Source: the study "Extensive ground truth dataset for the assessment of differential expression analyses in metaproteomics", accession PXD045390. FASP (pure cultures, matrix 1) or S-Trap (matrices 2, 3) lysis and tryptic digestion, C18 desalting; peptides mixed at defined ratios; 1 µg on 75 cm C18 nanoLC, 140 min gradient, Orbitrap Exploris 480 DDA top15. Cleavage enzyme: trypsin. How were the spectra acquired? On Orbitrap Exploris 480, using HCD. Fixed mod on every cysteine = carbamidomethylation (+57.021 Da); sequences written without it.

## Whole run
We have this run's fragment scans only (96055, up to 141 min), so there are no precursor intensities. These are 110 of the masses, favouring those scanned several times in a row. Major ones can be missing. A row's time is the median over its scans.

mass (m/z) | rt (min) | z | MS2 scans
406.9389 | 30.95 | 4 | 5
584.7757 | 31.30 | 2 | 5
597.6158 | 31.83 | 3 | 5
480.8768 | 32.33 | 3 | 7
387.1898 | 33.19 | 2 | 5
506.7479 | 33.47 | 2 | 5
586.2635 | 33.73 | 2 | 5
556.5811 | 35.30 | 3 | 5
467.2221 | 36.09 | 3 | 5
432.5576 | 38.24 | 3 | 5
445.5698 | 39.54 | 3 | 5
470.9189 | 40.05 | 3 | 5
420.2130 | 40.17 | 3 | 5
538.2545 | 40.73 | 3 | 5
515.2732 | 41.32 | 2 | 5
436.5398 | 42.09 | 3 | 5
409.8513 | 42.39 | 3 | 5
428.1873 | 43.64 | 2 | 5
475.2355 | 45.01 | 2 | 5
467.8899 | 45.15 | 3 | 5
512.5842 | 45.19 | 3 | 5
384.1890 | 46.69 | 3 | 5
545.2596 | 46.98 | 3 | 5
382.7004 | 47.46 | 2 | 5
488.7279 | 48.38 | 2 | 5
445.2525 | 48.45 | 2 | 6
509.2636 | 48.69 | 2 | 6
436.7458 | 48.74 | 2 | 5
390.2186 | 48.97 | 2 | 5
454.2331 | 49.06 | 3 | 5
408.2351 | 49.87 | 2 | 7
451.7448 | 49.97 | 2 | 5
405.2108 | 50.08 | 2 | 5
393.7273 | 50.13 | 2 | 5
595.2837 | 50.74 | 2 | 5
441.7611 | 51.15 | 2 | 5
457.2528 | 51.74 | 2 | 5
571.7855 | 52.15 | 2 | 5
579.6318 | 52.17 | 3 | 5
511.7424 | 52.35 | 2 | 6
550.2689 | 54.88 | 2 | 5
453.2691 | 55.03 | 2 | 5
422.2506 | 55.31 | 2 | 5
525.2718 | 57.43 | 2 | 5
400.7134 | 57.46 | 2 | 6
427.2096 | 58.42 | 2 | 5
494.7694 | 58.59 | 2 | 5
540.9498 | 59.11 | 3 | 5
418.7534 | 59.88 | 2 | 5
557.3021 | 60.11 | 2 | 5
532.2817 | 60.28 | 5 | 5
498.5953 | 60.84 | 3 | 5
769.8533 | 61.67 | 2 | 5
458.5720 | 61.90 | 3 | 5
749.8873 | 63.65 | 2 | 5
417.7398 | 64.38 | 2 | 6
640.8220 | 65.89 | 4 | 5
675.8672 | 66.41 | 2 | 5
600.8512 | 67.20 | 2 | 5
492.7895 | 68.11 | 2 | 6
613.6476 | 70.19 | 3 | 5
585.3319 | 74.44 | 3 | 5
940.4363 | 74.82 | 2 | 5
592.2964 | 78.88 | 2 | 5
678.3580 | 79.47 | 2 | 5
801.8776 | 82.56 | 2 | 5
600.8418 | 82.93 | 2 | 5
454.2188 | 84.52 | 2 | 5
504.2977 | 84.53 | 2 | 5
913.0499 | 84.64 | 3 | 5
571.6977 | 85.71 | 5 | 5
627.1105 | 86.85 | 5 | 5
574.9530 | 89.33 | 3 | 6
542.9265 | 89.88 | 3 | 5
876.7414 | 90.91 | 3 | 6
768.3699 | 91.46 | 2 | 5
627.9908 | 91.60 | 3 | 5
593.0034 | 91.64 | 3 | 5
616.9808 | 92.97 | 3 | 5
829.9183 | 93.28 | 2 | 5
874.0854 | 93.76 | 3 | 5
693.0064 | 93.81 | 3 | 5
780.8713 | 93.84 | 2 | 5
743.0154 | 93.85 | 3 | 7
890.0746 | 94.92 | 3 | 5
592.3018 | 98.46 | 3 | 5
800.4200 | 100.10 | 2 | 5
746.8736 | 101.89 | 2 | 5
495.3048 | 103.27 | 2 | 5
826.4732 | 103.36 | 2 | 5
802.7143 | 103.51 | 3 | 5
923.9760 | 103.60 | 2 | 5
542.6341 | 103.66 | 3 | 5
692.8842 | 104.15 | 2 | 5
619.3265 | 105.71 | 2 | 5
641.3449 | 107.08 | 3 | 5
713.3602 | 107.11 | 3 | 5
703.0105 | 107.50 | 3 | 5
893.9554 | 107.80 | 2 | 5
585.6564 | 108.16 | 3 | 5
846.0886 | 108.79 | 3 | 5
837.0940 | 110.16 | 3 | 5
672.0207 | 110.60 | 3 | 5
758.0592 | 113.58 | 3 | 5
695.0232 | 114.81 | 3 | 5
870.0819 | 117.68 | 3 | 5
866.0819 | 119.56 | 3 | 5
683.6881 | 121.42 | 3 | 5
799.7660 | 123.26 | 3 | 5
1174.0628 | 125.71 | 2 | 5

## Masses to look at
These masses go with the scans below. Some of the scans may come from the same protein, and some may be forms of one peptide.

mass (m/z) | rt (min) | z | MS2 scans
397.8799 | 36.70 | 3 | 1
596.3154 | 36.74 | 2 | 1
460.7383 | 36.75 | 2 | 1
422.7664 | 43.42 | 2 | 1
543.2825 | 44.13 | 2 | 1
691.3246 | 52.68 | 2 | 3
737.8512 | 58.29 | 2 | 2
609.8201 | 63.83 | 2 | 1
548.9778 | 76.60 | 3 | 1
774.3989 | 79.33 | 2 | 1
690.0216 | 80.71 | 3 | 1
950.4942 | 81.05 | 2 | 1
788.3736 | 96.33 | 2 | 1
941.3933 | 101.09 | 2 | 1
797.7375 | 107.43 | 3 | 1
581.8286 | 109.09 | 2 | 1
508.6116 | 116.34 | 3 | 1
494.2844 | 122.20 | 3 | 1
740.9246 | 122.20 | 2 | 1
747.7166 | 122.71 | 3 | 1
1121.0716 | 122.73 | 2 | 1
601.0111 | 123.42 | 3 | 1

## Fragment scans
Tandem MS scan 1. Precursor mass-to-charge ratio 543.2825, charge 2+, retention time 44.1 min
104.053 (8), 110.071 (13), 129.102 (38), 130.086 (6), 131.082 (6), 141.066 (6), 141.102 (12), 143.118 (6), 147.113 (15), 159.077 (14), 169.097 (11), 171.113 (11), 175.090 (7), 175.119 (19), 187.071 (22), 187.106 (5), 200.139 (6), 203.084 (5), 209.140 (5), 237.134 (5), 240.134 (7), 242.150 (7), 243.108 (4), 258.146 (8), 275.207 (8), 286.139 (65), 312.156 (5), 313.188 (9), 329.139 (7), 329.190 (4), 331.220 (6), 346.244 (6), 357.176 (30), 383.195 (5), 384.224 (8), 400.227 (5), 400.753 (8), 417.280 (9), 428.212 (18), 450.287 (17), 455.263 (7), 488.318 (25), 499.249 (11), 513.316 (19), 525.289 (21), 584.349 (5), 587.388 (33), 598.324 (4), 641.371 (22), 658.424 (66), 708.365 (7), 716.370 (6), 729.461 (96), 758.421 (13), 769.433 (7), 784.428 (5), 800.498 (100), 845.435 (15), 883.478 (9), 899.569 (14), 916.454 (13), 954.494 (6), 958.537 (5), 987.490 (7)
Top candidate: MANQGAPQLR, probability 0.90
Protein: Acyl CoA-like DNA repair protein (RL1740, Q1MIH5, Rhizobium johnstonii)
Peak annotations: 175.119 -> y(1) +R; 513.316 -> y(4) +PQL; 584.349 -> y(5) +A; 641.371 -> y(6) +G; 769.433 -> y(7) +Q; 883.478 -> y(8) +N; 954.494 -> y(9) +A; 203.084 -> b(2) +MA; 175.090 -> a(2); 104.053 -> imm M
Probably co-isolated: ADVAAAVAAAKK, charge 2, m/z 543.32; its peaks: 147.113 -> y(1); 187.071 -> b(2); 275.207 -> y(2); 286.139 -> b(3); 346.244 -> y(3); 357.176 -> b(4); 417.280 -> y(4); 428.212 -> b(5); 488.318 -> y(5); 499.249 -> b(6); 587.388 -> y(6); 658.424 -> y(7); 729.461 -> y(8); 800.498 -> y(9); 899.569 -> y(10)

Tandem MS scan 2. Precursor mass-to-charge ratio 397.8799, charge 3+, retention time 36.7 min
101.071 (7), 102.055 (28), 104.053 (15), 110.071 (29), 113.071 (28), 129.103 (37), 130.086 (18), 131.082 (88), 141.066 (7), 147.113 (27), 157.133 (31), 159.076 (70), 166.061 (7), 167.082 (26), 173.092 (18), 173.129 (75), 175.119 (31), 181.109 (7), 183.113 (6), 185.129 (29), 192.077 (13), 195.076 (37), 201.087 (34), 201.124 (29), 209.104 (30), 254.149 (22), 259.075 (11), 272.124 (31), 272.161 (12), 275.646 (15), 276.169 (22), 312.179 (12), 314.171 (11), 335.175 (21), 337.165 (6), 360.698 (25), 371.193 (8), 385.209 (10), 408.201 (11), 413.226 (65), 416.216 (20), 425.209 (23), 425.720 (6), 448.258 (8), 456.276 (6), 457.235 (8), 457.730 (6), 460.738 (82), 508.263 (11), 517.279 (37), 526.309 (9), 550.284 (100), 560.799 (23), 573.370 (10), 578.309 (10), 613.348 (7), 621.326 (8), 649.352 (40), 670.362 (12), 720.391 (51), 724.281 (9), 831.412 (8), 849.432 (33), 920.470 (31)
Top candidate: ASLAEAVHHTR, probability 0.99
Protein: Acyl CoA-like DNA repair protein (RL1740, Q1MIH5, Rhizobium johnstonii)
Peak annotations: 175.119 -> y(1) +R; 276.169 -> y(2) +T; 413.226 -> y(3) +H; 550.284 -> y(4) +H; 275.646 -> y(4)²⁺; 649.352 -> y(5) +V; 720.391 -> y(6) +A; 360.698 -> y(6)²⁺; 849.432 -> y(7) +E; 920.470 -> y(8) +A; 460.738 -> y(8)²⁺; 517.279 -> y(9)²⁺ +L; 560.799 -> y(10)²⁺ +S; 159.076 -> b(2) +AS; 272.161 -> b(3) +L; 416.216 -> y(7)-H2O²⁺; 141.066 -> b(2)-H2O; 254.149 -> b(3)-H2O; 131.082 -> a(2); 157.133 -> int. LA-CO; 173.092 -> int. AE-CO; 173.129 -> int. SL-CO; 183.113 -> int. SL-H2O; 185.129 -> int. LA; 201.087 -> int. AE; 201.124 -> int. SL; 272.124 -> int. AEA; 314.171 -> int. LAE; 371.193 -> int. AEAV; 385.209 -> int. LAEA; 102.055 -> imm E; 110.071 -> imm H

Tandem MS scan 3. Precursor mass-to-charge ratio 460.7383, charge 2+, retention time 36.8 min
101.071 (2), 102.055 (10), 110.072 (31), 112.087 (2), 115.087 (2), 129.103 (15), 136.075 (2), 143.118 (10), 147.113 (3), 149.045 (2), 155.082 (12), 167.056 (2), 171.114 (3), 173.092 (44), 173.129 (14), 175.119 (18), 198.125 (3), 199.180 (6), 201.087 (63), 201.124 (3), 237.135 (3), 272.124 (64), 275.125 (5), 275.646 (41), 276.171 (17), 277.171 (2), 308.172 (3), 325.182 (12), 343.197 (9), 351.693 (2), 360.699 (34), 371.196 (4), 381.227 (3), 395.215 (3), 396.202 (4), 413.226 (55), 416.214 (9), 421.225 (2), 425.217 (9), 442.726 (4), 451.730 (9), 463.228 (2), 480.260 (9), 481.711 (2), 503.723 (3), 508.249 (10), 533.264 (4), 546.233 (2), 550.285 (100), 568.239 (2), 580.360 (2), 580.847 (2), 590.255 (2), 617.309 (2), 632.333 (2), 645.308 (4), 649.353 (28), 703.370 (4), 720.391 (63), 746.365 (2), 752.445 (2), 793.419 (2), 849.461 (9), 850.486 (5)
Against scan 2, the neutral mass is about 271.16 Da lighter. Recurring here: that scan's y(1), y(3), y(4), y(4)²⁺, y(5), y(6) and y(6)²⁺. Shifted by that mass, divided by the ion's charge: that scan's y(10)²⁺ to 425.217 (y(7)²⁺ here).
Top candidate: AEAVHHTR, probability 0.99
Protein: Acyl CoA-like DNA repair protein (RL1740, Q1MIH5, Rhizobium johnstonii)
Peak annotations: 175.119 -> y(1) +R; 413.226 -> y(3) +HT; 550.285 -> y(4) +H; 275.646 -> y(4)²⁺; 649.353 -> y(5) +V; 325.182 -> y(5)²⁺; 720.391 -> y(6) +A; 360.699 -> y(6)²⁺; 425.217 -> y(7)²⁺ +E; 201.087 -> b(2) +AE; 272.124 -> b(3) +A; 371.196 -> b(4) +V; 508.249 -> b(5) +H; 645.308 -> b(6) +H; 746.365 -> b(7) +T; 395.215 -> y(3)-H2O; 396.202 -> y(3)-NH3; 533.264 -> y(4)-NH3; 632.333 -> y(5)-NH3; 703.370 -> y(6)-NH3; 351.693 -> y(6)-H2O²⁺; 416.214 -> y(7)-H2O²⁺; 173.092 -> a(2); 343.197 -> a(4); 480.260 -> a(5); 451.730 -> p-H2O²⁺; 143.118 -> int. AV-CO; 171.114 -> int. AV; 237.135 -> int. VH; 275.125 -> int. HH; 308.172 -> int. AVH; 102.055 -> imm E; 110.072 -> imm H; 112.087 -> imm R-NH3

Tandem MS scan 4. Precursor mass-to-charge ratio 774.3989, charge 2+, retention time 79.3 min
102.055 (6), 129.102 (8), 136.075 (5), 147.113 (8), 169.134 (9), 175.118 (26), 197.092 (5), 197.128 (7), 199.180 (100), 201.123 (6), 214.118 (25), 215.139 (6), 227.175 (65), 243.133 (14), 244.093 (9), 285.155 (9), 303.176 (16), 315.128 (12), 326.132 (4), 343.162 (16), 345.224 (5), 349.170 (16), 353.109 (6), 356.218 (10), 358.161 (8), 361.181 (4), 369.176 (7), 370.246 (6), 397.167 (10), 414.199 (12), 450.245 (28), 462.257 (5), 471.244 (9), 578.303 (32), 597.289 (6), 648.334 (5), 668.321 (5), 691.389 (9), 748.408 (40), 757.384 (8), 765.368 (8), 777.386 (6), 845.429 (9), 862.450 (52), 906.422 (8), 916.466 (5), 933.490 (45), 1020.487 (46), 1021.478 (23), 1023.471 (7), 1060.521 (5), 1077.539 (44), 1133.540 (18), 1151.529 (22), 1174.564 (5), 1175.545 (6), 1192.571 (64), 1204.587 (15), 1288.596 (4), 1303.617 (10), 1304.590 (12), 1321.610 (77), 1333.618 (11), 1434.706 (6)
Top candidate: LLEDGSANGLQFQR, probability 0.90
Protein: Acyl CoA-like DNA repair protein (RL1740, Q1MIH5, Rhizobium johnstonii)
Peak annotations: 175.118 -> y(1) +R; 303.176 -> y(2) +Q; 450.245 -> y(3) +F; 578.303 -> y(4) +Q; 691.389 -> y(5) +L; 748.408 -> y(6) +G; 862.450 -> y(7) +N; 933.490 -> y(8) +A; 1077.539 -> y(10) +GS; 1192.571 -> y(11) +D; 1321.610 -> y(12) +E; 1434.706 -> y(13) +L; 227.175 -> b(2) +LL; 356.218 -> b(3) +E; 471.244 -> b(4) +D; 845.429 -> y(7)-NH3; 916.466 -> y(8)-NH3; 1060.521 -> y(10)-NH3; 1174.564 -> y(11)-H2O; 1175.545 -> y(11)-NH3; 1304.590 -> y(12)-NH3; 597.289 -> b(6)-H2O; 668.321 -> b(7)-H2O; 199.180 -> a(2); 215.139 -> int. LE-CO; 243.133 -> int. LE; 285.155 -> int. NGL; 358.161 -> int. LED; 102.055 -> imm E
Probably co-isolated: VNEAINEEWISDK, charge 2, m/z 773.87; its peaks: 147.113 -> y(1); 214.118 -> b(2); 343.162 -> b(3); 349.170 -> y(3); 414.199 -> b(4); 462.257 -> y(4); 648.334 -> y(5); 906.422 -> y(7); 1133.540 -> y(9); 1204.587 -> y(10); 1333.618 -> y(11)

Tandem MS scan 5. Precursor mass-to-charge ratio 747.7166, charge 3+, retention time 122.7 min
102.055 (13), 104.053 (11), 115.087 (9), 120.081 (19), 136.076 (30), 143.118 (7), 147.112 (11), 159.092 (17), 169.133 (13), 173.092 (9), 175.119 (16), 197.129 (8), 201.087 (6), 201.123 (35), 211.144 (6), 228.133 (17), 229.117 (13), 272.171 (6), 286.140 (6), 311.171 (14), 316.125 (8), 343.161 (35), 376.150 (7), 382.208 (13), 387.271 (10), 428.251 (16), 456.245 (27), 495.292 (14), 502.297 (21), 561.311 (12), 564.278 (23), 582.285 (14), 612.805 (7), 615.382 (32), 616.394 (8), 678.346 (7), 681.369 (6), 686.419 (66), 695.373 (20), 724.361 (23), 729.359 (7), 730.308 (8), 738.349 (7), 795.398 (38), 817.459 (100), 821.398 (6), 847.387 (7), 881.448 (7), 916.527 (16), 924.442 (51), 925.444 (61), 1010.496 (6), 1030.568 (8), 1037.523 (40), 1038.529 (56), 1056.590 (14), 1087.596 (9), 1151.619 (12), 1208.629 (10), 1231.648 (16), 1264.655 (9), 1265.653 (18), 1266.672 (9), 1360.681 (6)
Top candidate: EAPVNAIWEGSGNVMALDVLR, probability 0.99
Protein: Acyl CoA-like DNA repair protein (RL1740, Q1MIH5, Rhizobium johnstonii)
Peak annotations: 175.119 -> y(1) +R; 387.271 -> y(3) +VL; 502.297 -> y(4) +D; 615.382 -> y(5) +L; 686.419 -> y(6) +A; 817.459 -> y(7) +M; 916.527 -> y(8) +V; 1030.568 -> y(9) +N; 1087.596 -> y(10) +G; 1231.648 -> y(12) +GS; 1360.681 -> y(13) +E; 201.087 -> b(2) +EA; 582.285 -> b(6); 695.373 -> b(7) +I; 881.448 -> b(8) +W; 1010.496 -> b(9) +E; 564.278 -> b(6)-H2O; 678.346 -> b(7)-NH3; 102.055 -> a(1); 173.092 -> a(2); 311.171 -> int. PVN; 316.125 -> int. GSGN; 382.208 -> int. APVN; 495.292 -> int. PVNAI; 681.369 -> int. PVNAIW; 104.053 -> imm M; 159.092 -> imm W
Probably co-isolated: DLGGLLEAYSEVAR, charge 2, m/z 746.89; its peaks: 229.117 -> b(2); 286.140 -> b(3); 343.161 -> b(4); 456.245 -> b(5); 724.361 -> y(6); 795.398 -> y(7); 924.442 -> y(8); 1037.523 -> y(9); 1264.655 -> y(12)

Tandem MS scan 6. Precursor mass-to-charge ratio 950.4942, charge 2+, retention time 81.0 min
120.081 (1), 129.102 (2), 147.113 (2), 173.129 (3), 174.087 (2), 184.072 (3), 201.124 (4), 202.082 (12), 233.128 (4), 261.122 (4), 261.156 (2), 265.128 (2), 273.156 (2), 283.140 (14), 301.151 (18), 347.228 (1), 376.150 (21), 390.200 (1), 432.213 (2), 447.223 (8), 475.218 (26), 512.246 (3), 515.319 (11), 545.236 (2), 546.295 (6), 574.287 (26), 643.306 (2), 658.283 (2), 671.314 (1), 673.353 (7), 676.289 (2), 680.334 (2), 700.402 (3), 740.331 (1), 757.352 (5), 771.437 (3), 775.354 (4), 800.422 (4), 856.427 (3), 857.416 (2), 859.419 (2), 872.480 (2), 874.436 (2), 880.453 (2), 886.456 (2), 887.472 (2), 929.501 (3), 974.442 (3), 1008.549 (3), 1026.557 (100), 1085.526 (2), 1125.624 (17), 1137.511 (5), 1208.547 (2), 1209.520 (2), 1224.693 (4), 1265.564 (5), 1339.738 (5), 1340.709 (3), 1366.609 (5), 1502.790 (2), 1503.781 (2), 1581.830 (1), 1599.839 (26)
Top candidate: NSVPYDVVPGTAGQPATVK, probability 0.99
Protein: Transmembrane MFS family permease protein (RL4709, Q1MA48, Rhizobium johnstonii)
Peak annotations: 147.113 -> y(1) +K; 347.228 -> y(3) +TV; 515.319 -> y(5) +PA; 700.402 -> y(7) +GQ; 771.437 -> y(8) +A; 872.480 -> y(9) +T; 929.501 -> y(10) +G; 1026.557 -> y(11) +P; 1125.624 -> y(12) +V; 1224.693 -> y(13) +V; 1502.790 -> y(15) +YD; 1599.839 -> y(16) +P; 800.422 -> y(16)²⁺; 202.082 -> b(2) +NS; 301.151 -> b(3) +V; 676.289 -> b(6) +PYD; 775.354 -> b(7) +V; 874.436 -> b(8) +V; 129.102 -> y(1)-H2O; 1008.549 -> y(11)-H2O; 1581.830 -> y(16)-H2O; 184.072 -> b(2)-H2O; 283.140 -> b(3)-H2O; 658.283 -> b(6)-H2O; 757.352 -> b(7)-H2O; 856.427 -> b(8)-H2O; 174.087 -> a(2); 273.156 -> a(3); 173.129 -> int. TV-CO; 201.124 -> int. TV; 233.128 -> int. PY-CO; 261.122 -> int. PY; 376.150 -> int. PYD; 447.223 -> int. SVPY; 475.218 -> int. VPYD; 512.246 -> int. PGTAGQ; 574.287 -> int. PYDVV; 1503.781 -> y(15) iso1

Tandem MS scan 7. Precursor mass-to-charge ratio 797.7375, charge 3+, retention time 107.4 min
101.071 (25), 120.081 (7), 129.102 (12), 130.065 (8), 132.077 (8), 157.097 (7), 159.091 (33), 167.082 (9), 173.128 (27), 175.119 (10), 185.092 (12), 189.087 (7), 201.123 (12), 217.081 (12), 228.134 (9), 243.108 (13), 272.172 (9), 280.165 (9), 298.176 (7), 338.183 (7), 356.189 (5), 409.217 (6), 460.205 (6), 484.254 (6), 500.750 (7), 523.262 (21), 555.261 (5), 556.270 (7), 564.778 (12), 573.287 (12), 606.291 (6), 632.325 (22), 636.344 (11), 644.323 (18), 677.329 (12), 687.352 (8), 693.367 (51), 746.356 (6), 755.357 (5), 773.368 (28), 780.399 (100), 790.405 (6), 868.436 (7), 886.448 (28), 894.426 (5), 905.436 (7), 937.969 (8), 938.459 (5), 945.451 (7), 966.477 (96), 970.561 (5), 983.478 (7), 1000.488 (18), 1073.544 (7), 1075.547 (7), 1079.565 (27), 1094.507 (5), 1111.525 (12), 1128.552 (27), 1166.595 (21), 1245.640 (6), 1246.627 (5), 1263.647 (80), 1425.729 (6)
Top candidate: TDDKLAELNQPSLWSGINAYR, probability 0.99
Protein: Acyl CoA-like DNA repair protein (RL1740, Q1MIH5, Rhizobium johnstonii)
Peak annotations: 175.119 -> y(1) +R; 338.183 -> y(2) +Y; 409.217 -> y(3) +A; 523.262 -> y(4) +N; 636.344 -> y(5) +I; 693.367 -> y(6) +G; 780.399 -> y(7) +S; 966.477 -> y(8) +W; 1079.565 -> y(9) +L; 1166.595 -> y(10) +S; 1263.647 -> y(11) +P; 632.325 -> y(11)²⁺; 217.081 -> b(2) +TD; 460.205 -> b(4) +DK; 573.287 -> b(5) +L; 644.323 -> b(6) +A; 773.368 -> b(7) +E; 886.448 -> b(8) +L; 1000.488 -> b(9) +N; 500.750 -> b(9)²⁺; 1128.552 -> b(10) +Q; 564.778 -> b(10)²⁺; 1425.729 -> b(13) +PSL; 1245.640 -> y(11)-H2O; 1246.627 -> y(11)-NH3; 687.352 -> y(12)-H2O²⁺; 755.357 -> b(7)-H2O; 868.436 -> b(8)-H2O; 983.478 -> b(9)-NH3; 1111.525 -> b(10)-NH3; 189.087 -> a(2); 157.097 -> int. PS-CO; 167.082 -> int. PS-H2O; 185.092 -> int. PS; 228.134 -> int. LN; 243.108 -> int. NQ; 280.165 -> int. PSL-H2O; 298.176 -> int. PSL; 484.254 -> int. PSLW; 101.071 -> imm Q; 159.091 -> imm W
Probably co-isolated: ISTSEEVAQVGTISANGDKQVGLDIAEAMQK, charge 4, m/z 798.16; its peaks: 201.123 -> b(2); 606.291 -> y(5); 677.329 -> y(6); 746.356 -> b(7); 905.436 -> y(8); 945.451 -> b(9); 1075.547 -> y(10)

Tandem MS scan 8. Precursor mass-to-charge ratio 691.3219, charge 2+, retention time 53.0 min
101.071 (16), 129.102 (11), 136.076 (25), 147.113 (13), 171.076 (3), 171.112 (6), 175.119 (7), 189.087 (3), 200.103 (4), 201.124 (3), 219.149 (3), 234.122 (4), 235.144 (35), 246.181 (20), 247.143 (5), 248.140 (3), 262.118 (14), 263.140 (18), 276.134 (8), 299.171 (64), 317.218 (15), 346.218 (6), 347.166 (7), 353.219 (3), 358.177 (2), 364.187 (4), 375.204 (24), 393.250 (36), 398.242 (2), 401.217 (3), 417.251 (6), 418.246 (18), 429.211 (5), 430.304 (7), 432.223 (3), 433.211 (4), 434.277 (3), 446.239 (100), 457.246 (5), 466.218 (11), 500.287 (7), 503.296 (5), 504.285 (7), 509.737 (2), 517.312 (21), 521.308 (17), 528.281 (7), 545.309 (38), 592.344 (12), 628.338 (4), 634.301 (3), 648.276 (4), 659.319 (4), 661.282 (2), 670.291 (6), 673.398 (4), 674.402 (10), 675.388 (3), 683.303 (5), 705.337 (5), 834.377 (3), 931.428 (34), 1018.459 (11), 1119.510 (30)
Top candidate: YVTSPEAQEMAR, probability 0.99
Protein: Acyl CoA-like DNA repair protein (RL1740, Q1MIH5, Rhizobium johnstonii)
Peak annotations: 175.119 -> y(1) +R; 634.301 -> y(5); 705.337 -> y(6) +A; 834.377 -> y(7) +E; 931.428 -> y(8) +P; 466.218 -> y(8)²⁺; 1018.459 -> y(9) +S; 509.737 -> y(9)²⁺; 1119.510 -> y(10) +T; 263.140 -> b(2) +YV; 364.187 -> b(3) +T; 433.211 -> b(4)-H2O; 235.144 -> a(2); 101.071 -> imm Q; 136.076 -> imm Y

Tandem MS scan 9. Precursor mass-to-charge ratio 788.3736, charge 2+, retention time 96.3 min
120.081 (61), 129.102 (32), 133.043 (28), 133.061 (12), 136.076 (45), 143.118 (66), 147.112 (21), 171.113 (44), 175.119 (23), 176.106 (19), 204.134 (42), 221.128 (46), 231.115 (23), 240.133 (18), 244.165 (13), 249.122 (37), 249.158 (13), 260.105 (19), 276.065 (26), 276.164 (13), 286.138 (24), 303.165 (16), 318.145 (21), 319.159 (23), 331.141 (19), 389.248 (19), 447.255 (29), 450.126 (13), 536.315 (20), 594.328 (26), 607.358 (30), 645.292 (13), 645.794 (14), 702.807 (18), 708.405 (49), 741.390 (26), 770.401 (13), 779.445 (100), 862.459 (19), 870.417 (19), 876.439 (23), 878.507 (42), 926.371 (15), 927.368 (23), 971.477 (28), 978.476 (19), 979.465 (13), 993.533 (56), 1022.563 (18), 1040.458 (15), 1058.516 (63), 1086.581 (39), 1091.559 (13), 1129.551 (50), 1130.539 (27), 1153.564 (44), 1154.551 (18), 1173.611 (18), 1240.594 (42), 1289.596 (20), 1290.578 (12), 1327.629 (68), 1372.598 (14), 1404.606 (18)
Top candidate: FTSSCDVATAFLTR, probability 0.99
Protein: Transmembrane MFS family permease protein (RL4709, Q1MA48, Rhizobium johnstonii)
Peak annotations: 175.119 -> y(1) +R; 276.164 -> y(2) +T; 389.248 -> y(3) +L; 536.315 -> y(4) +F; 607.358 -> y(5) +A; 708.405 -> y(6) +T; 779.445 -> y(7) +A; 878.507 -> y(8) +V; 993.533 -> y(9) +D; 1153.564 -> y(10) +C; 1240.594 -> y(11) +S; 1327.629 -> y(12) +S; 249.122 -> b(2) +FT; 231.115 -> b(2)-H2O; 318.145 -> b(3)-H2O; 221.128 -> a(2); 286.138 -> int. DVA; 450.126 -> int. SSCD; 120.081 -> imm F; 133.043 -> imm C(cam)

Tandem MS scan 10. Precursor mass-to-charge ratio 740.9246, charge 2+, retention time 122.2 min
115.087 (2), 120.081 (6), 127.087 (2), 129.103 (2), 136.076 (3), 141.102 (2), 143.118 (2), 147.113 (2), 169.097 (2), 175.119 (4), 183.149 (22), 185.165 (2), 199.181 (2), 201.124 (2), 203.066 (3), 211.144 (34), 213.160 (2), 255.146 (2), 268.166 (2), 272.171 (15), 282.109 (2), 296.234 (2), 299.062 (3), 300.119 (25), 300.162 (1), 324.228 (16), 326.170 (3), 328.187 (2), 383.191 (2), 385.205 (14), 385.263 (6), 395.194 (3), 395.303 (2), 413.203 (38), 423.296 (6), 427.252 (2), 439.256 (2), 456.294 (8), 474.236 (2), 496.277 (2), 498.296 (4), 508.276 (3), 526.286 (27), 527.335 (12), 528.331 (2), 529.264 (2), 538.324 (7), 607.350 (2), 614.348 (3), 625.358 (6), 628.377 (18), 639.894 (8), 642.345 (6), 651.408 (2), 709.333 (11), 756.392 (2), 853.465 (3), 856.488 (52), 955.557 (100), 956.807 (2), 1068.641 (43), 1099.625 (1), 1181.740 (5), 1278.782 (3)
Top candidate: SDPLIVDLTAALPR, probability 0.99
Protein: Acyl CoA-like DNA repair protein (RL1740, Q1MIH5, Rhizobium johnstonii)
Peak annotations: 175.119 -> y(1) +R; 272.171 -> y(2) +P; 456.294 -> y(4) +AL; 527.335 -> y(5) +A; 628.377 -> y(6) +T; 856.488 -> y(8) +DL; 955.557 -> y(9) +V; 1068.641 -> y(10) +I; 1278.782 -> y(12) +PL; 639.894 -> y(12)²⁺; 203.066 -> b(2) +SD; 300.119 -> b(3) +P; 413.203 -> b(4) +L; 526.286 -> b(5) +I; 625.358 -> b(6) +V; 853.465 -> b(8) +DL; 255.146 -> y(2)-NH3; 282.109 -> b(3)-H2O; 395.194 -> b(4)-H2O; 508.276 -> b(5)-H2O; 607.350 -> b(6)-H2O; 498.296 -> a(5); 183.149 -> int. PL-CO; 185.165 -> int. IV-CO; 211.144 -> int. PL; 213.160 -> int. IV; 324.228 -> int. PLI; 326.170 -> int. DPL; 328.187 -> int. IVD; 423.296 -> int. PLIV; 439.256 -> int. DPLI; 538.324 -> int. PLIVD; 651.408 -> int. PLIVDL

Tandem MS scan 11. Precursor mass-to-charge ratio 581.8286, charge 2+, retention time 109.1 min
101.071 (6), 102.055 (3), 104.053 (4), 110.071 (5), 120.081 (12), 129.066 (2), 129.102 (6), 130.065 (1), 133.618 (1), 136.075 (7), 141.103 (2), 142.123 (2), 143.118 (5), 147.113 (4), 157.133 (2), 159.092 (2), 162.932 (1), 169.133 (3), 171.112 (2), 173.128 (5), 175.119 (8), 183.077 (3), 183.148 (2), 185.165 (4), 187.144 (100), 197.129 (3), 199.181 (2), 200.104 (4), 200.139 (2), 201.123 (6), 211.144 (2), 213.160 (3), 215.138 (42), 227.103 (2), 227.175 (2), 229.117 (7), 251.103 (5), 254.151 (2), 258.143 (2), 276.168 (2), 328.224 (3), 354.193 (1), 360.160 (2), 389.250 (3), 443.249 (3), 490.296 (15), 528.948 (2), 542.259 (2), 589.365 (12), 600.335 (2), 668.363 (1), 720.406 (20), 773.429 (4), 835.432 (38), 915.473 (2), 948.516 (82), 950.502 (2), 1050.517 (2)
Top candidate: TILDMVTLTR, probability 0.99
Protein: Acyl CoA-like DNA repair protein (RL1740, Q1MIH5, Rhizobium johnstonii)
Peak annotations: 175.119 -> y(1) +R; 276.168 -> y(2) +T; 389.250 -> y(3) +L; 490.296 -> y(4) +T; 589.365 -> y(5) +V; 720.406 -> y(6) +M; 835.432 -> y(7) +D; 948.516 -> y(8) +L; 215.138 -> b(2) +TI; 328.224 -> b(3) +L; 443.249 -> b(4) +D; 197.129 -> b(2)-H2O; 187.144 -> a(2); 173.128 -> int. VT-CO; 199.181 -> int. IL-CO; 201.123 -> int. VT; 227.175 -> int. IL; 229.117 -> int. LD; 360.160 -> int. LDM; 104.053 -> imm M

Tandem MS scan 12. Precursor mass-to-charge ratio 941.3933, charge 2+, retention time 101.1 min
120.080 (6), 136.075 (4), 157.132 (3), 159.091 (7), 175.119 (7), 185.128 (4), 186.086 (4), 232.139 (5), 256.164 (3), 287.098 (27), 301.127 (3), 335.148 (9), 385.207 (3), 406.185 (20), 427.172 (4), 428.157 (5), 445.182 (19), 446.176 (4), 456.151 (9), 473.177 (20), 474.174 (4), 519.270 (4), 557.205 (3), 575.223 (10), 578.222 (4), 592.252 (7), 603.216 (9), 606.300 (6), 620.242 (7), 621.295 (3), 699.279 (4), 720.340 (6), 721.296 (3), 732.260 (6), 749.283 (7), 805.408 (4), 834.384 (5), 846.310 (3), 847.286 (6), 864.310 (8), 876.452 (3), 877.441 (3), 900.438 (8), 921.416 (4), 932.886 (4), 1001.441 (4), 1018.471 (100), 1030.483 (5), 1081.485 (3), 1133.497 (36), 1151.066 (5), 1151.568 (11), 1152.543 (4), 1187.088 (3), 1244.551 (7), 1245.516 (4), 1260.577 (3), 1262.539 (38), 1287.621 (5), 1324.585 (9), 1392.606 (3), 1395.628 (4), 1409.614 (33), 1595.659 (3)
Top candidate: no confident match

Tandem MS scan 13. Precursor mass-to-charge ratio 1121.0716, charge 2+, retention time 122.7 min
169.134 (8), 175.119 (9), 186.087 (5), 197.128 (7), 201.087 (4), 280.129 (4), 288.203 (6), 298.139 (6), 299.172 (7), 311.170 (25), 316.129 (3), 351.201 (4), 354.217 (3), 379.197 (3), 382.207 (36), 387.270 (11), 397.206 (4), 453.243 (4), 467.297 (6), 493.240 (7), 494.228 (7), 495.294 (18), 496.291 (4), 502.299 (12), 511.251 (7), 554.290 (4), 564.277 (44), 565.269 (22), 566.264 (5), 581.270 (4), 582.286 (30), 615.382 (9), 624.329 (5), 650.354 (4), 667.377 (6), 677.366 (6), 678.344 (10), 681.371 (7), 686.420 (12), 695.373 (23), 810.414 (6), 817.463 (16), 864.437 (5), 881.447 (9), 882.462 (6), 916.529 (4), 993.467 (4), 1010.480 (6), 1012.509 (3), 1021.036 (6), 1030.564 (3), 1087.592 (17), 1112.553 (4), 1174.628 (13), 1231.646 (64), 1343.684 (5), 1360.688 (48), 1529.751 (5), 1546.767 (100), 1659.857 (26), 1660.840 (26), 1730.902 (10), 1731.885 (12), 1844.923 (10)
Same neutral mass as scan 5, at another charge and at about the same time. Recurring here: that scan's y(5), y(6), y(7), y(8), y(9), y(10), y(12) and y(13).
Top candidate: EAPVNAIWEGSGNVMALDVLR, probability 0.99
Protein: Acyl CoA-like DNA repair protein (RL1740, Q1MIH5, Rhizobium johnstonii)
Peak annotations: 175.119 -> y(1) +R; 288.203 -> y(2) +L; 387.270 -> y(3) +V; 502.299 -> y(4) +D; 615.382 -> y(5) +L; 686.420 -> y(6) +A; 817.463 -> y(7) +M; 916.529 -> y(8) +V; 1030.564 -> y(9) +N; 1087.592 -> y(10) +G; 1174.628 -> y(11) +S; 1231.646 -> y(12) +G; 1360.688 -> y(13) +E; 1546.767 -> y(14) +W; 1659.857 -> y(15) +I; 1730.902 -> y(16) +A; 1844.923 -> y(17) +N; 1021.036 -> y(19)²⁺ +PV; 201.087 -> b(2) +EA; 298.139 -> b(3) +P; 397.206 -> b(4) +V; 511.251 -> b(5) +N; 582.286 -> b(6) +A; 695.373 -> b(7) +I; 881.447 -> b(8) +W; 1010.480 -> b(9) +E; 1343.684 -> y(13)-NH3; 1529.751 -> y(14)-NH3; 1012.509 -> y(19)-NH3²⁺; 280.129 -> b(3)-H2O; 379.197 -> b(4)-H2O; 493.240 -> b(5)-H2O; 494.228 -> b(5)-NH3; 564.277 -> b(6)-H2O; 565.269 -> b(6)-NH3; 677.366 -> b(7)-H2O; 678.344 -> b(7)-NH3; 864.437 -> b(8)-NH3; 993.467 -> b(9)-NH3; 554.290 -> a(6); 667.377 -> a(7); 1112.553 -> p-NH3²⁺; 169.134 -> int. PV-CO; 186.087 -> int. NA; 197.128 -> int. PV; 299.172 -> int. NAI; 311.170 -> int. PVN; 316.129 -> int. WE; 382.207 -> int. APVN; 495.294 -> int. PVNAI; 681.371 -> int. PVNAIW

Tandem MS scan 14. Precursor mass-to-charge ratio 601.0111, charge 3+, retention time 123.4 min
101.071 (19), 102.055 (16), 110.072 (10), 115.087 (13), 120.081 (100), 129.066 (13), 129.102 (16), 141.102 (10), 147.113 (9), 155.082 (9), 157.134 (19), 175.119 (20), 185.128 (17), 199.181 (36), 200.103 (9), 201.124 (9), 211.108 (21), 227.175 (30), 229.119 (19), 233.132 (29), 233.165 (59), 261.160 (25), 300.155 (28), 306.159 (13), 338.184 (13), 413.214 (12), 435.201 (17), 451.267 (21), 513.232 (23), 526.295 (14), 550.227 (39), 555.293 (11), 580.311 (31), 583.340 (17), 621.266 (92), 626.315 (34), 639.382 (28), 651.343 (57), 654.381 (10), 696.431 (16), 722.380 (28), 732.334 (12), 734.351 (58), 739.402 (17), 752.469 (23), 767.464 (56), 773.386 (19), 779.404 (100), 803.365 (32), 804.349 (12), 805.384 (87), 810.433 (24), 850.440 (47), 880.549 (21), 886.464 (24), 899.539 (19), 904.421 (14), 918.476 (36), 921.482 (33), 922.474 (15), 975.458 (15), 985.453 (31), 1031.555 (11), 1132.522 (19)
Top candidate: LLVEQLALAAGAAELYR, probability 0.99
Protein: Acyl CoA-like DNA repair protein (RL1740, Q1MIH5, Rhizobium johnstonii)
Peak annotations: 175.119 -> y(1) +R; 338.184 -> y(2) +Y; 451.267 -> y(3) +L; 580.311 -> y(4) +E; 651.343 -> y(5) +A; 722.380 -> y(6) +A; 779.404 -> y(7) +G; 850.440 -> y(8) +A; 921.482 -> y(9) +A; 227.175 -> b(2) +LL; 583.340 -> b(5) +VEQ; 696.431 -> b(6) +L; 767.464 -> b(7) +A; 880.549 -> b(8) +L; 199.181 -> a(2); 200.103 -> int. AAG; 101.071 -> imm Q; 102.055 -> imm E
Probably co-isolated: M[Oxidation]IADLEDVFILLHEK, charge 3, m/z 601.32; its peaks: 147.113 -> y(1); 413.214 -> y(3); 526.295 -> y(4); 639.382 -> y(5); 752.469 -> y(6); 804.349 -> b(7); 899.539 -> y(7)

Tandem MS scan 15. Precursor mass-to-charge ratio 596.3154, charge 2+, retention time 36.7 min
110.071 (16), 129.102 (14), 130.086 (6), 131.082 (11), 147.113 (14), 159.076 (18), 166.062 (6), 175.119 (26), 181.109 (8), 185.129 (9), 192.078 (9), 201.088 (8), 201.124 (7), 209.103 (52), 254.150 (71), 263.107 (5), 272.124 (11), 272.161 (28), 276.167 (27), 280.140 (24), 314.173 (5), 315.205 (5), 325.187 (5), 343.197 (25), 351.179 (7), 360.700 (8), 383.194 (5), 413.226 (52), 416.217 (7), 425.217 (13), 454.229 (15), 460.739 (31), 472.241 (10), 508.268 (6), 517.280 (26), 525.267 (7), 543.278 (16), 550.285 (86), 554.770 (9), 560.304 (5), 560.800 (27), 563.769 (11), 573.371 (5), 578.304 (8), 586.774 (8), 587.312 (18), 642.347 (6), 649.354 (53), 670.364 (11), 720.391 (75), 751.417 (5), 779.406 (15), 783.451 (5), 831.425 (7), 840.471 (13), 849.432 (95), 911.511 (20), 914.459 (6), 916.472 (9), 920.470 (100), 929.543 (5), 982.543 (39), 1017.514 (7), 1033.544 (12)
Same neutral mass as scan 2, at another charge and at about the same time. The peaks in common include that scan's y(5), y(6), y(6)²⁺, y(7), y(8), y(8)²⁺, y(9)²⁺ and y(10)²⁺.
Top candidate: ASLAEAVHHTR, probability 0.99
Protein: Acyl CoA-like DNA repair protein (RL1740, Q1MIH5, Rhizobium johnstonii)
Peak annotations: 175.119 -> y(1) +R; 276.167 -> y(2) +T; 413.226 -> y(3) +H; 550.285 -> y(4) +H; 649.354 -> y(5) +V; 720.391 -> y(6) +A; 360.700 -> y(6)²⁺; 849.432 -> y(7) +E; 425.217 -> y(7)²⁺; 920.470 -> y(8) +A; 460.739 -> y(8)²⁺; 517.280 -> y(9)²⁺ +L; 560.800 -> y(10)²⁺ +S; 159.076 -> b(2) +AS; 272.161 -> b(3) +L; 343.197 -> b(4) +A; 472.241 -> b(5) +E; 543.278 -> b(6) +A; 642.347 -> b(7) +V; 779.406 -> b(8) +H; 916.472 -> b(9) +H; 1017.514 -> b(10) +T; 831.425 -> y(7)-H2O; 416.217 -> y(7)-H2O²⁺; 254.150 -> b(3)-H2O; 325.187 -> b(4)-H2O; 454.229 -> b(5)-H2O; 525.267 -> b(6)-H2O; 131.082 -> a(2); 315.205 -> a(4); 587.312 -> p-H2O²⁺; 185.129 -> int. LA; 201.088 -> int. AE; 201.124 -> int. SL; 272.124 -> int. AEA; 314.173 -> int. LAE; 110.071 -> imm H
Probably co-isolated: AHAAGLGSTLHR, charge 2, m/z 595.82; its peaks: 209.103 -> b(2); 280.140 -> b(3); 351.179 -> b(4); 578.304 -> b(7); 670.364 -> y(6); 783.451 -> y(7); 840.471 -> y(8); 911.511 -> y(9); 982.543 -> y(10)

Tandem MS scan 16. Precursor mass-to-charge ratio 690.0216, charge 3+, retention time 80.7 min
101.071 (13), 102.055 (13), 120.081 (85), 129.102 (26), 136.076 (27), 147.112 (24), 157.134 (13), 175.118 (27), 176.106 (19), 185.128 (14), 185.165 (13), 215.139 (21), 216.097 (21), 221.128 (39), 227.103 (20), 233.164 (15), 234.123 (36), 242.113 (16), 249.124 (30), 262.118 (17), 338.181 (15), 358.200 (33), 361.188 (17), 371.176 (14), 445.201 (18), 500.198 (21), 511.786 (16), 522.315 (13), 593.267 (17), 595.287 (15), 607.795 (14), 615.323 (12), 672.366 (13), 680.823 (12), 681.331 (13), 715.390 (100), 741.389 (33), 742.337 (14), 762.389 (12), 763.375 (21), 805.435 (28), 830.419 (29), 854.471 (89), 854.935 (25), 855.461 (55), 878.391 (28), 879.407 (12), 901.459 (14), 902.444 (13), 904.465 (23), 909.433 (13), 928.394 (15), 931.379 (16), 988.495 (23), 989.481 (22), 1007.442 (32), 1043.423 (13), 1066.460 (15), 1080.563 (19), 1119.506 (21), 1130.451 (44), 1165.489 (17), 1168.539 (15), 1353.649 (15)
Top candidate: LGVERGELPESADPQMLAR, probability 0.90
Protein: TetR family transcriptional regulator (RL1334, Q1MJM9, Rhizobium johnstonii)
Peak annotations: 175.118 -> y(1) +R; 715.390 -> y(6); 358.200 -> y(6)²⁺; 830.419 -> y(7) +D; 901.459 -> y(8) +A; 988.495 -> y(9) +S; 607.795 -> y(11)²⁺ +PE; 741.389 -> b(7); 854.471 -> b(8) +L; 1080.563 -> b(10) +PE; 1353.649 -> b(13) +SAD; 500.198 -> int. PESAD; 101.071 -> imm Q; 102.055 -> imm E
Probably co-isolated: FTSDWM[Oxidation]QEYR, charge 2, m/z 689.79; its peaks: 249.124 -> b(2); 338.181 -> y(2); 595.287 -> y(4); 928.394 -> y(6); 1043.423 -> y(7); 1130.451 -> y(8)

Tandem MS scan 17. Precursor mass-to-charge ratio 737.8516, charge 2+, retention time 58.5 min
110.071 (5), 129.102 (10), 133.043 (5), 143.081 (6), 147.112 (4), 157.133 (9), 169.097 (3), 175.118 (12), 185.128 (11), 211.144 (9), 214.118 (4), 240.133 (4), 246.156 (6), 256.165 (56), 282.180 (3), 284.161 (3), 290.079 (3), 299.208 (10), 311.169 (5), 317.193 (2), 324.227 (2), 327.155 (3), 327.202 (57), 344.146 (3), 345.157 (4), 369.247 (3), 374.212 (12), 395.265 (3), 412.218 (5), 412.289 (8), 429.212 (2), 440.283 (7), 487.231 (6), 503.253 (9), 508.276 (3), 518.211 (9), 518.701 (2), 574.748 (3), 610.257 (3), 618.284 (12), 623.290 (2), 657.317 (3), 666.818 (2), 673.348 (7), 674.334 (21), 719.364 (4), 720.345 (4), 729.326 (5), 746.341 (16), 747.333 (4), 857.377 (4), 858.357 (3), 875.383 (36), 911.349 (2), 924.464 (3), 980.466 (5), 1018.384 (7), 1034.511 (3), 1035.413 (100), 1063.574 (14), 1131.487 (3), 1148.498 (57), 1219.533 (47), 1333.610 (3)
Top candidate: AAIALCEQDEGAAR, probability 0.99
Protein: Acyl CoA-like DNA repair protein (RL1740, Q1MIH5, Rhizobium johnstonii)
Peak annotations: 175.118 -> y(1) +R; 246.156 -> y(2) +A; 317.193 -> y(3) +A; 374.212 -> y(4) +G; 503.253 -> y(5) +E; 618.284 -> y(6) +D; 746.341 -> y(7) +Q; 875.383 -> y(8) +E; 1035.413 -> y(9) +C; 518.211 -> y(9)²⁺; 1148.498 -> y(10) +L; 574.748 -> y(10)²⁺; 1219.533 -> y(11) +A; 666.818 -> y(12)²⁺ +I; 143.081 -> b(2) +AA; 256.165 -> b(3) +I; 327.202 -> b(4) +A; 440.283 -> b(5) +L; 857.377 -> y(8)-H2O; 858.357 -> y(8)-NH3; 1018.384 -> y(9)-NH3; 299.208 -> a(4); 412.289 -> a(5); 157.133 -> int. AI-CO; 185.128 -> int. AI; 290.079 -> int. CE; 345.157 -> int. ALC; 369.247 -> int. AIAL; 133.043 -> imm C(cam)

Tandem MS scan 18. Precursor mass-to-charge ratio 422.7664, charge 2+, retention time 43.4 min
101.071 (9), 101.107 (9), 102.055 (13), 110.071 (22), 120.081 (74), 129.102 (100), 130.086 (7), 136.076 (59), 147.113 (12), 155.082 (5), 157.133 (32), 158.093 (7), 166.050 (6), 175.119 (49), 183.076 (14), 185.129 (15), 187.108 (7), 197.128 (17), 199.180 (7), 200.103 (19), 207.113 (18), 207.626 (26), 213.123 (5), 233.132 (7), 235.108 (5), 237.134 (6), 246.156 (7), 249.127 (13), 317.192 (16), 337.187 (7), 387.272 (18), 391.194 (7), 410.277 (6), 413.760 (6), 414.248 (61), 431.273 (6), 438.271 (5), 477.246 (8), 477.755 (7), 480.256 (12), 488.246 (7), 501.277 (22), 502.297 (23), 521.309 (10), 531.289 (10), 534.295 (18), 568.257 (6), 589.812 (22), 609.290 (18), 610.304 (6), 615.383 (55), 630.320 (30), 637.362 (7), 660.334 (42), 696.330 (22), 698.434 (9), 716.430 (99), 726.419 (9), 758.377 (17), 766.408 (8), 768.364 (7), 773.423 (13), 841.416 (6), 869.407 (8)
Top candidate: KTIDVLR, probability 0.98
Protein: Acyl CoA-like DNA repair protein (RL1740, Q1MIH5, Rhizobium johnstonii)
Peak annotations: 175.119 -> y(1) +R; 387.272 -> y(3) +VL; 502.297 -> y(4) +D; 615.383 -> y(5) +I; 716.430 -> y(6) +T; 158.093 -> y(1)-NH3; 213.123 -> b(2)-NH3; 101.107 -> a(1); 413.760 -> p-H2O²⁺; 414.248 -> p-NH3²⁺

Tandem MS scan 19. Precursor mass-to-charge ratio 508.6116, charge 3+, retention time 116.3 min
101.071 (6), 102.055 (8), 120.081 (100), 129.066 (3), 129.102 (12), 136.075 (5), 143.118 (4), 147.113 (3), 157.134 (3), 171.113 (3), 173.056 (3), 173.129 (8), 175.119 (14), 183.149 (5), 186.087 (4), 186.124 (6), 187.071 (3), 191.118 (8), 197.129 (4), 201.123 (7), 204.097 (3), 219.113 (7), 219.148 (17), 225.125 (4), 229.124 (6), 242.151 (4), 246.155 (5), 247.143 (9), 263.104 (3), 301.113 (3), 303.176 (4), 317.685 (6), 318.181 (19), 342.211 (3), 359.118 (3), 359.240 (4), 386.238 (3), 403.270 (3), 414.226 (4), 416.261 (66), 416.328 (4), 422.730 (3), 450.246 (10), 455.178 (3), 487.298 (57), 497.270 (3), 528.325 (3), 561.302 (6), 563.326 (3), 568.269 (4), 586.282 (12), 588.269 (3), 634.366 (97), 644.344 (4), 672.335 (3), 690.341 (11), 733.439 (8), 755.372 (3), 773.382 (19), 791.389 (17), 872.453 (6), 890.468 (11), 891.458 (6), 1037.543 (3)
Top candidate: GKDLFETVFAGLAR, probability 0.99
Protein: Acyl CoA-like DNA repair protein (RL1740, Q1MIH5, Rhizobium johnstonii)
Peak annotations: 175.119 -> y(1) +R; 246.155 -> y(2) +A; 359.240 -> y(3) +L; 416.261 -> y(4) +G; 487.298 -> y(5) +A; 634.366 -> y(6) +F; 317.685 -> y(6)²⁺; 733.439 -> y(7) +V; 186.124 -> b(2) +GK; 561.302 -> b(5) +DLF; 690.341 -> b(6) +E; 791.389 -> b(7) +T; 890.468 -> b(8) +V; 1037.543 -> b(9) +F; 342.211 -> y(3)-NH3; 672.335 -> b(6)-H2O; 773.382 -> b(7)-H2O; 872.453 -> b(8)-H2O; 101.071 -> int. AG-CO; 129.066 -> int. AG; 143.118 -> int. GL-CO; 171.113 -> int. GL; 173.129 -> int. TV-CO; 191.118 -> int. FA-CO; 201.123 -> int. TV; 219.113 -> int. FA; 219.148 -> int. VF-CO; 242.151 -> int. AGL; 247.143 -> int. VF; 318.181 -> int. VFA; 102.055 -> imm E; 120.081 -> imm F

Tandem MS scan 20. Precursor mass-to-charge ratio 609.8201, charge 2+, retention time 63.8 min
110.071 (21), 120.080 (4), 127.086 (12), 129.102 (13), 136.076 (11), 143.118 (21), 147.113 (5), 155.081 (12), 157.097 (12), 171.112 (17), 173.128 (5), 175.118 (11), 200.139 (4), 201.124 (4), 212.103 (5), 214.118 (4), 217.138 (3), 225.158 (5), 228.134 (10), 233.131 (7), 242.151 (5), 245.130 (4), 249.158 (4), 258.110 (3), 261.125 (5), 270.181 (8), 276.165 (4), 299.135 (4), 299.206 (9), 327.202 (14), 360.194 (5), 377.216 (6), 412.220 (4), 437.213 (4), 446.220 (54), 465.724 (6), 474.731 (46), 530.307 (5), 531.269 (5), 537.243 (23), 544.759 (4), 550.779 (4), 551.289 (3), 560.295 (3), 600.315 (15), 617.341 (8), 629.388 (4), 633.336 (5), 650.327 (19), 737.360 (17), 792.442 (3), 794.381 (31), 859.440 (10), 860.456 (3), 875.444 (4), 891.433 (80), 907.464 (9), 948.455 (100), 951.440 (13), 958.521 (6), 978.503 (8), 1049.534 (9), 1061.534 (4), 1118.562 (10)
Top candidate: VGIGPGSICTTR as its M+1 isotope, probability 0.90
Protein: Inosine-5'-monophosphate dehydrogenase (guaB, Q1ML11, Rhizobium johnstonii)
Peak annotations: 175.118 -> y(1) +R; 276.165 -> y(2) +T; 377.216 -> y(3) +T; 537.243 -> y(4) +C; 650.327 -> y(5) +I; 737.360 -> y(6) +S; 794.381 -> y(7) +G; 891.433 -> y(8) +P; 446.220 -> y(8)²⁺; 948.455 -> y(9) +G; 474.731 -> y(9)²⁺; 1061.534 -> y(10) +I; 531.269 -> y(10)²⁺; 1118.562 -> y(11) +G; 157.097 -> b(2) +VG; 270.181 -> b(3) +I; 327.202 -> b(4) +G; 437.213 -> y(8)-H2O²⁺; 465.724 -> y(9)-H2O²⁺; 550.779 -> y(11)-H2O²⁺; 129.102 -> a(2); 299.206 -> a(4); 600.315 -> p-H2O²⁺; 127.086 -> int. GP-CO; 155.081 -> int. GP; 173.128 -> int. SI-CO; 201.124 -> int. SI; 212.103 -> int. GPG; 228.134 -> int. GIG; 299.135 -> int. GPGS
Probably co-isolated: AVAADYVGQGIR, charge 2, m/z 610.32; its peaks: 171.112 -> b(2); 242.151 -> b(3); 530.307 -> y(5); 907.464 -> y(8); 978.503 -> y(9); 1049.534 -> y(10)

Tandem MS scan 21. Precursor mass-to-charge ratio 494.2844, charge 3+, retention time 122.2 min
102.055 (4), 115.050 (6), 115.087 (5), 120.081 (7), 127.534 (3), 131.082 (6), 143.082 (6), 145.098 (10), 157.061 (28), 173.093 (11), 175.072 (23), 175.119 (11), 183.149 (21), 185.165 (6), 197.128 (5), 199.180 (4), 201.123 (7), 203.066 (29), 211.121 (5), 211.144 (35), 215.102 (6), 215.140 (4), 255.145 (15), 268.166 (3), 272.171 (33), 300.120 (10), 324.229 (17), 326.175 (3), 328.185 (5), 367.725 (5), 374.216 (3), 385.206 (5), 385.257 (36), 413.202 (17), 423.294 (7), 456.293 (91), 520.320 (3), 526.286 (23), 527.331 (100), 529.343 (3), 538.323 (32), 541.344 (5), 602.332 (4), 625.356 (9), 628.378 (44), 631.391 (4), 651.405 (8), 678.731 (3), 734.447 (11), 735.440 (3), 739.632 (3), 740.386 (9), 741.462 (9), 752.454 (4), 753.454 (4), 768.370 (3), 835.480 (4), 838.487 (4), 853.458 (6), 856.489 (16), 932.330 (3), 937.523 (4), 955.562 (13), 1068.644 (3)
Same neutral mass as scan 10, in a different charge state and at about the same time. Recurring here: that scan's y(1), y(2), y(4), y(5), y(6), y(8), y(9) and y(10).
Top candidate: SDPLIVDLTAALPR, probability 0.99
Protein: Acyl CoA-like DNA repair protein (RL1740, Q1MIH5, Rhizobium johnstonii)
Peak annotations: 175.119 -> y(1) +R; 272.171 -> y(2) +P; 385.257 -> y(3) +L; 456.293 -> y(4) +A; 527.331 -> y(5) +A; 628.378 -> y(6) +T; 741.462 -> y(7) +L; 856.489 -> y(8) +D; 955.562 -> y(9) +V; 1068.644 -> y(10) +I; 203.066 -> b(2) +SD; 300.120 -> b(3) +P; 413.202 -> b(4) +L; 526.286 -> b(5) +I; 625.356 -> b(6) +V; 740.386 -> b(7) +D; 853.458 -> b(8) +L; 255.145 -> y(2)-NH3; 838.487 -> y(8)-H2O; 175.072 -> a(2); 385.206 -> a(4); 115.087 -> int. AA-CO; 143.082 -> int. AA; 145.098 -> int. TA-CO; 173.093 -> int. TA; 183.149 -> int. PL-CO; 197.128 -> int. LT-H2O; 211.144 -> int. PL; 215.102 -> int. VD; 215.140 -> int. LT; 324.229 -> int. PLI; 328.185 -> int. IVD; 423.294 -> int. PLIV; 538.323 -> int. PLIVD; 651.405 -> int. PLIVDL

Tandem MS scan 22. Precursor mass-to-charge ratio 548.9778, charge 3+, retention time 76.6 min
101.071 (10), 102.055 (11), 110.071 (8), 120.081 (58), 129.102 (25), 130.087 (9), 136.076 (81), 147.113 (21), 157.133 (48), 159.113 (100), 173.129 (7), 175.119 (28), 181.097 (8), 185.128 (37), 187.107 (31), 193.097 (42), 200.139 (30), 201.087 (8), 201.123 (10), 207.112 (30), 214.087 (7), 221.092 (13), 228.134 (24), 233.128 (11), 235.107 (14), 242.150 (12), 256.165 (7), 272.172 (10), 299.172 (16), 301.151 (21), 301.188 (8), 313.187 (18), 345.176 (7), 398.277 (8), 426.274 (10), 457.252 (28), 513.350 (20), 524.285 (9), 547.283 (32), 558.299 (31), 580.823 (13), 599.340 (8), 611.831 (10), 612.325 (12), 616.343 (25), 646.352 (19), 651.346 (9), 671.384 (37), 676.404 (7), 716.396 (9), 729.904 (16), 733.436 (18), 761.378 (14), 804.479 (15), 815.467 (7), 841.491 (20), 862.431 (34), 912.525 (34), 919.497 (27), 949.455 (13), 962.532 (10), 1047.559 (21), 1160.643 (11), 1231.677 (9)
Top candidate: SVNIALQDAGYPLKR, probability 0.90
Protein: Transmembrane MFS family permease protein (RL4709, Q1MA48, Rhizobium johnstonii)
Peak annotations: 175.119 -> y(1) +R; 513.350 -> y(4) +PLK; 733.436 -> y(6) +GY; 804.479 -> y(7) +A; 919.497 -> y(8) +D; 1047.559 -> y(9) +Q; 524.285 -> y(9)²⁺; 1160.643 -> y(10) +L; 580.823 -> y(10)²⁺; 1231.677 -> y(11) +A; 616.343 -> y(11)²⁺; 729.904 -> y(13)²⁺ +NI; 187.107 -> b(2) +SV; 301.151 -> b(3) +N; 200.139 -> y(3)-NH3²⁺; 159.113 -> a(2); 299.172 -> int. NIA; 101.071 -> imm Q; 136.076 -> imm Y
Probably co-isolated: AIAGLLTPAGGR, charge 2, m/z 548.83; its peaks: 185.128 -> b(2); 256.165 -> b(3); 313.187 -> b(4); 426.274 -> b(5); 457.252 -> y(5); 558.299 -> y(6); 671.384 -> y(7); 841.491 -> y(9); 912.525 -> y(10)

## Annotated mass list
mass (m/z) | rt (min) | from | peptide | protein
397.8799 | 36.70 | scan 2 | ASLAEAVHHTR | Acyl CoA-like DNA repair protein (Q1MIH5)
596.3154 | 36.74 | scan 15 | ASLAEAVHHTR | Acyl CoA-like DNA repair protein (Q1MIH5)
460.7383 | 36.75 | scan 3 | AEAVHHTR | Acyl CoA-like DNA repair protein (Q1MIH5)
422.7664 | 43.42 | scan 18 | KTIDVLR | Acyl CoA-like DNA repair protein (Q1MIH5)
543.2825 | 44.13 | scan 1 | MANQGAPQLR | Acyl CoA-like DNA repair protein (Q1MIH5)
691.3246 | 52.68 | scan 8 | YVTSPEAQEMAR | Acyl CoA-like DNA repair protein (Q1MIH5)
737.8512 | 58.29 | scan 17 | AAIALCEQDEGAAR | Acyl CoA-like DNA repair protein (Q1MIH5)
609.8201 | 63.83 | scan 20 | VGIGPGSICTTR as its M+1 isotope | guaB
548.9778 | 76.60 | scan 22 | SVNIALQDAGYPLKR | Transmembrane MFS family permease protein (Q1MA48)
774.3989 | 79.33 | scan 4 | LLEDGSANGLQFQR | Acyl CoA-like DNA repair protein (Q1MIH5)
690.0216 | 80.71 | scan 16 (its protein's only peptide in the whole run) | LGVERGELPESADPQMLAR | TetR family transcriptional regulator (Q1MJM9) (rests on one peptide)
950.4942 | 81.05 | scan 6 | NSVPYDVVPGTAGQPATVK | Transmembrane MFS family permease protein (Q1MA48)
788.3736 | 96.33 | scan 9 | FTSSCDVATAFLTR | Transmembrane MFS family permease protein (Q1MA48)
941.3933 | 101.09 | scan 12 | not assigned | -
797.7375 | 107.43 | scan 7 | TDDKLAELNQPSLWSGINAYR | Acyl CoA-like DNA repair protein (Q1MIH5)
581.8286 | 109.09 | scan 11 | TILDMVTLTR | Acyl CoA-like DNA repair protein (Q1MIH5)
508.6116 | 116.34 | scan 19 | GKDLFETVFAGLAR | Acyl CoA-like DNA repair protein (Q1MIH5)
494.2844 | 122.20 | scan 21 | SDPLIVDLTAALPR | Acyl CoA-like DNA repair protein (Q1MIH5)
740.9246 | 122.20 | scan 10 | SDPLIVDLTAALPR | Acyl CoA-like DNA repair protein (Q1MIH5)
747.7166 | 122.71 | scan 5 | EAPVNAIWEGSGNVMALDVLR | Acyl CoA-like DNA repair protein (Q1MIH5)
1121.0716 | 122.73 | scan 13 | EAPVNAIWEGSGNVMALDVLR | Acyl CoA-like DNA repair protein (Q1MIH5)
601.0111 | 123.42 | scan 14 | LLVEQLALAAGAAELYR | Acyl CoA-like DNA repair protein (Q1MIH5)

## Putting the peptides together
- Scans 1, 2, 3, 4, 5, 7, 8, 10, 11, 13, 14, 15, 17, 18, 19 and 21: 13 peptides of Acyl CoA-like DNA repair protein (RL1740, Q1MIH5, Rhizobium johnstonii). These scans cover residues 7-41, 53-74, 250-263, 297-306, 319-329, 425-445, 450-463 and 471-508 of its 552 residues.
- Scans 6, 9 and 22: 3 peptides of Transmembrane MFS family permease protein (RL4709, Q1MA48, Rhizobium johnstonii). These scans cover residues 374-406 and 434-448 of its 628 residues.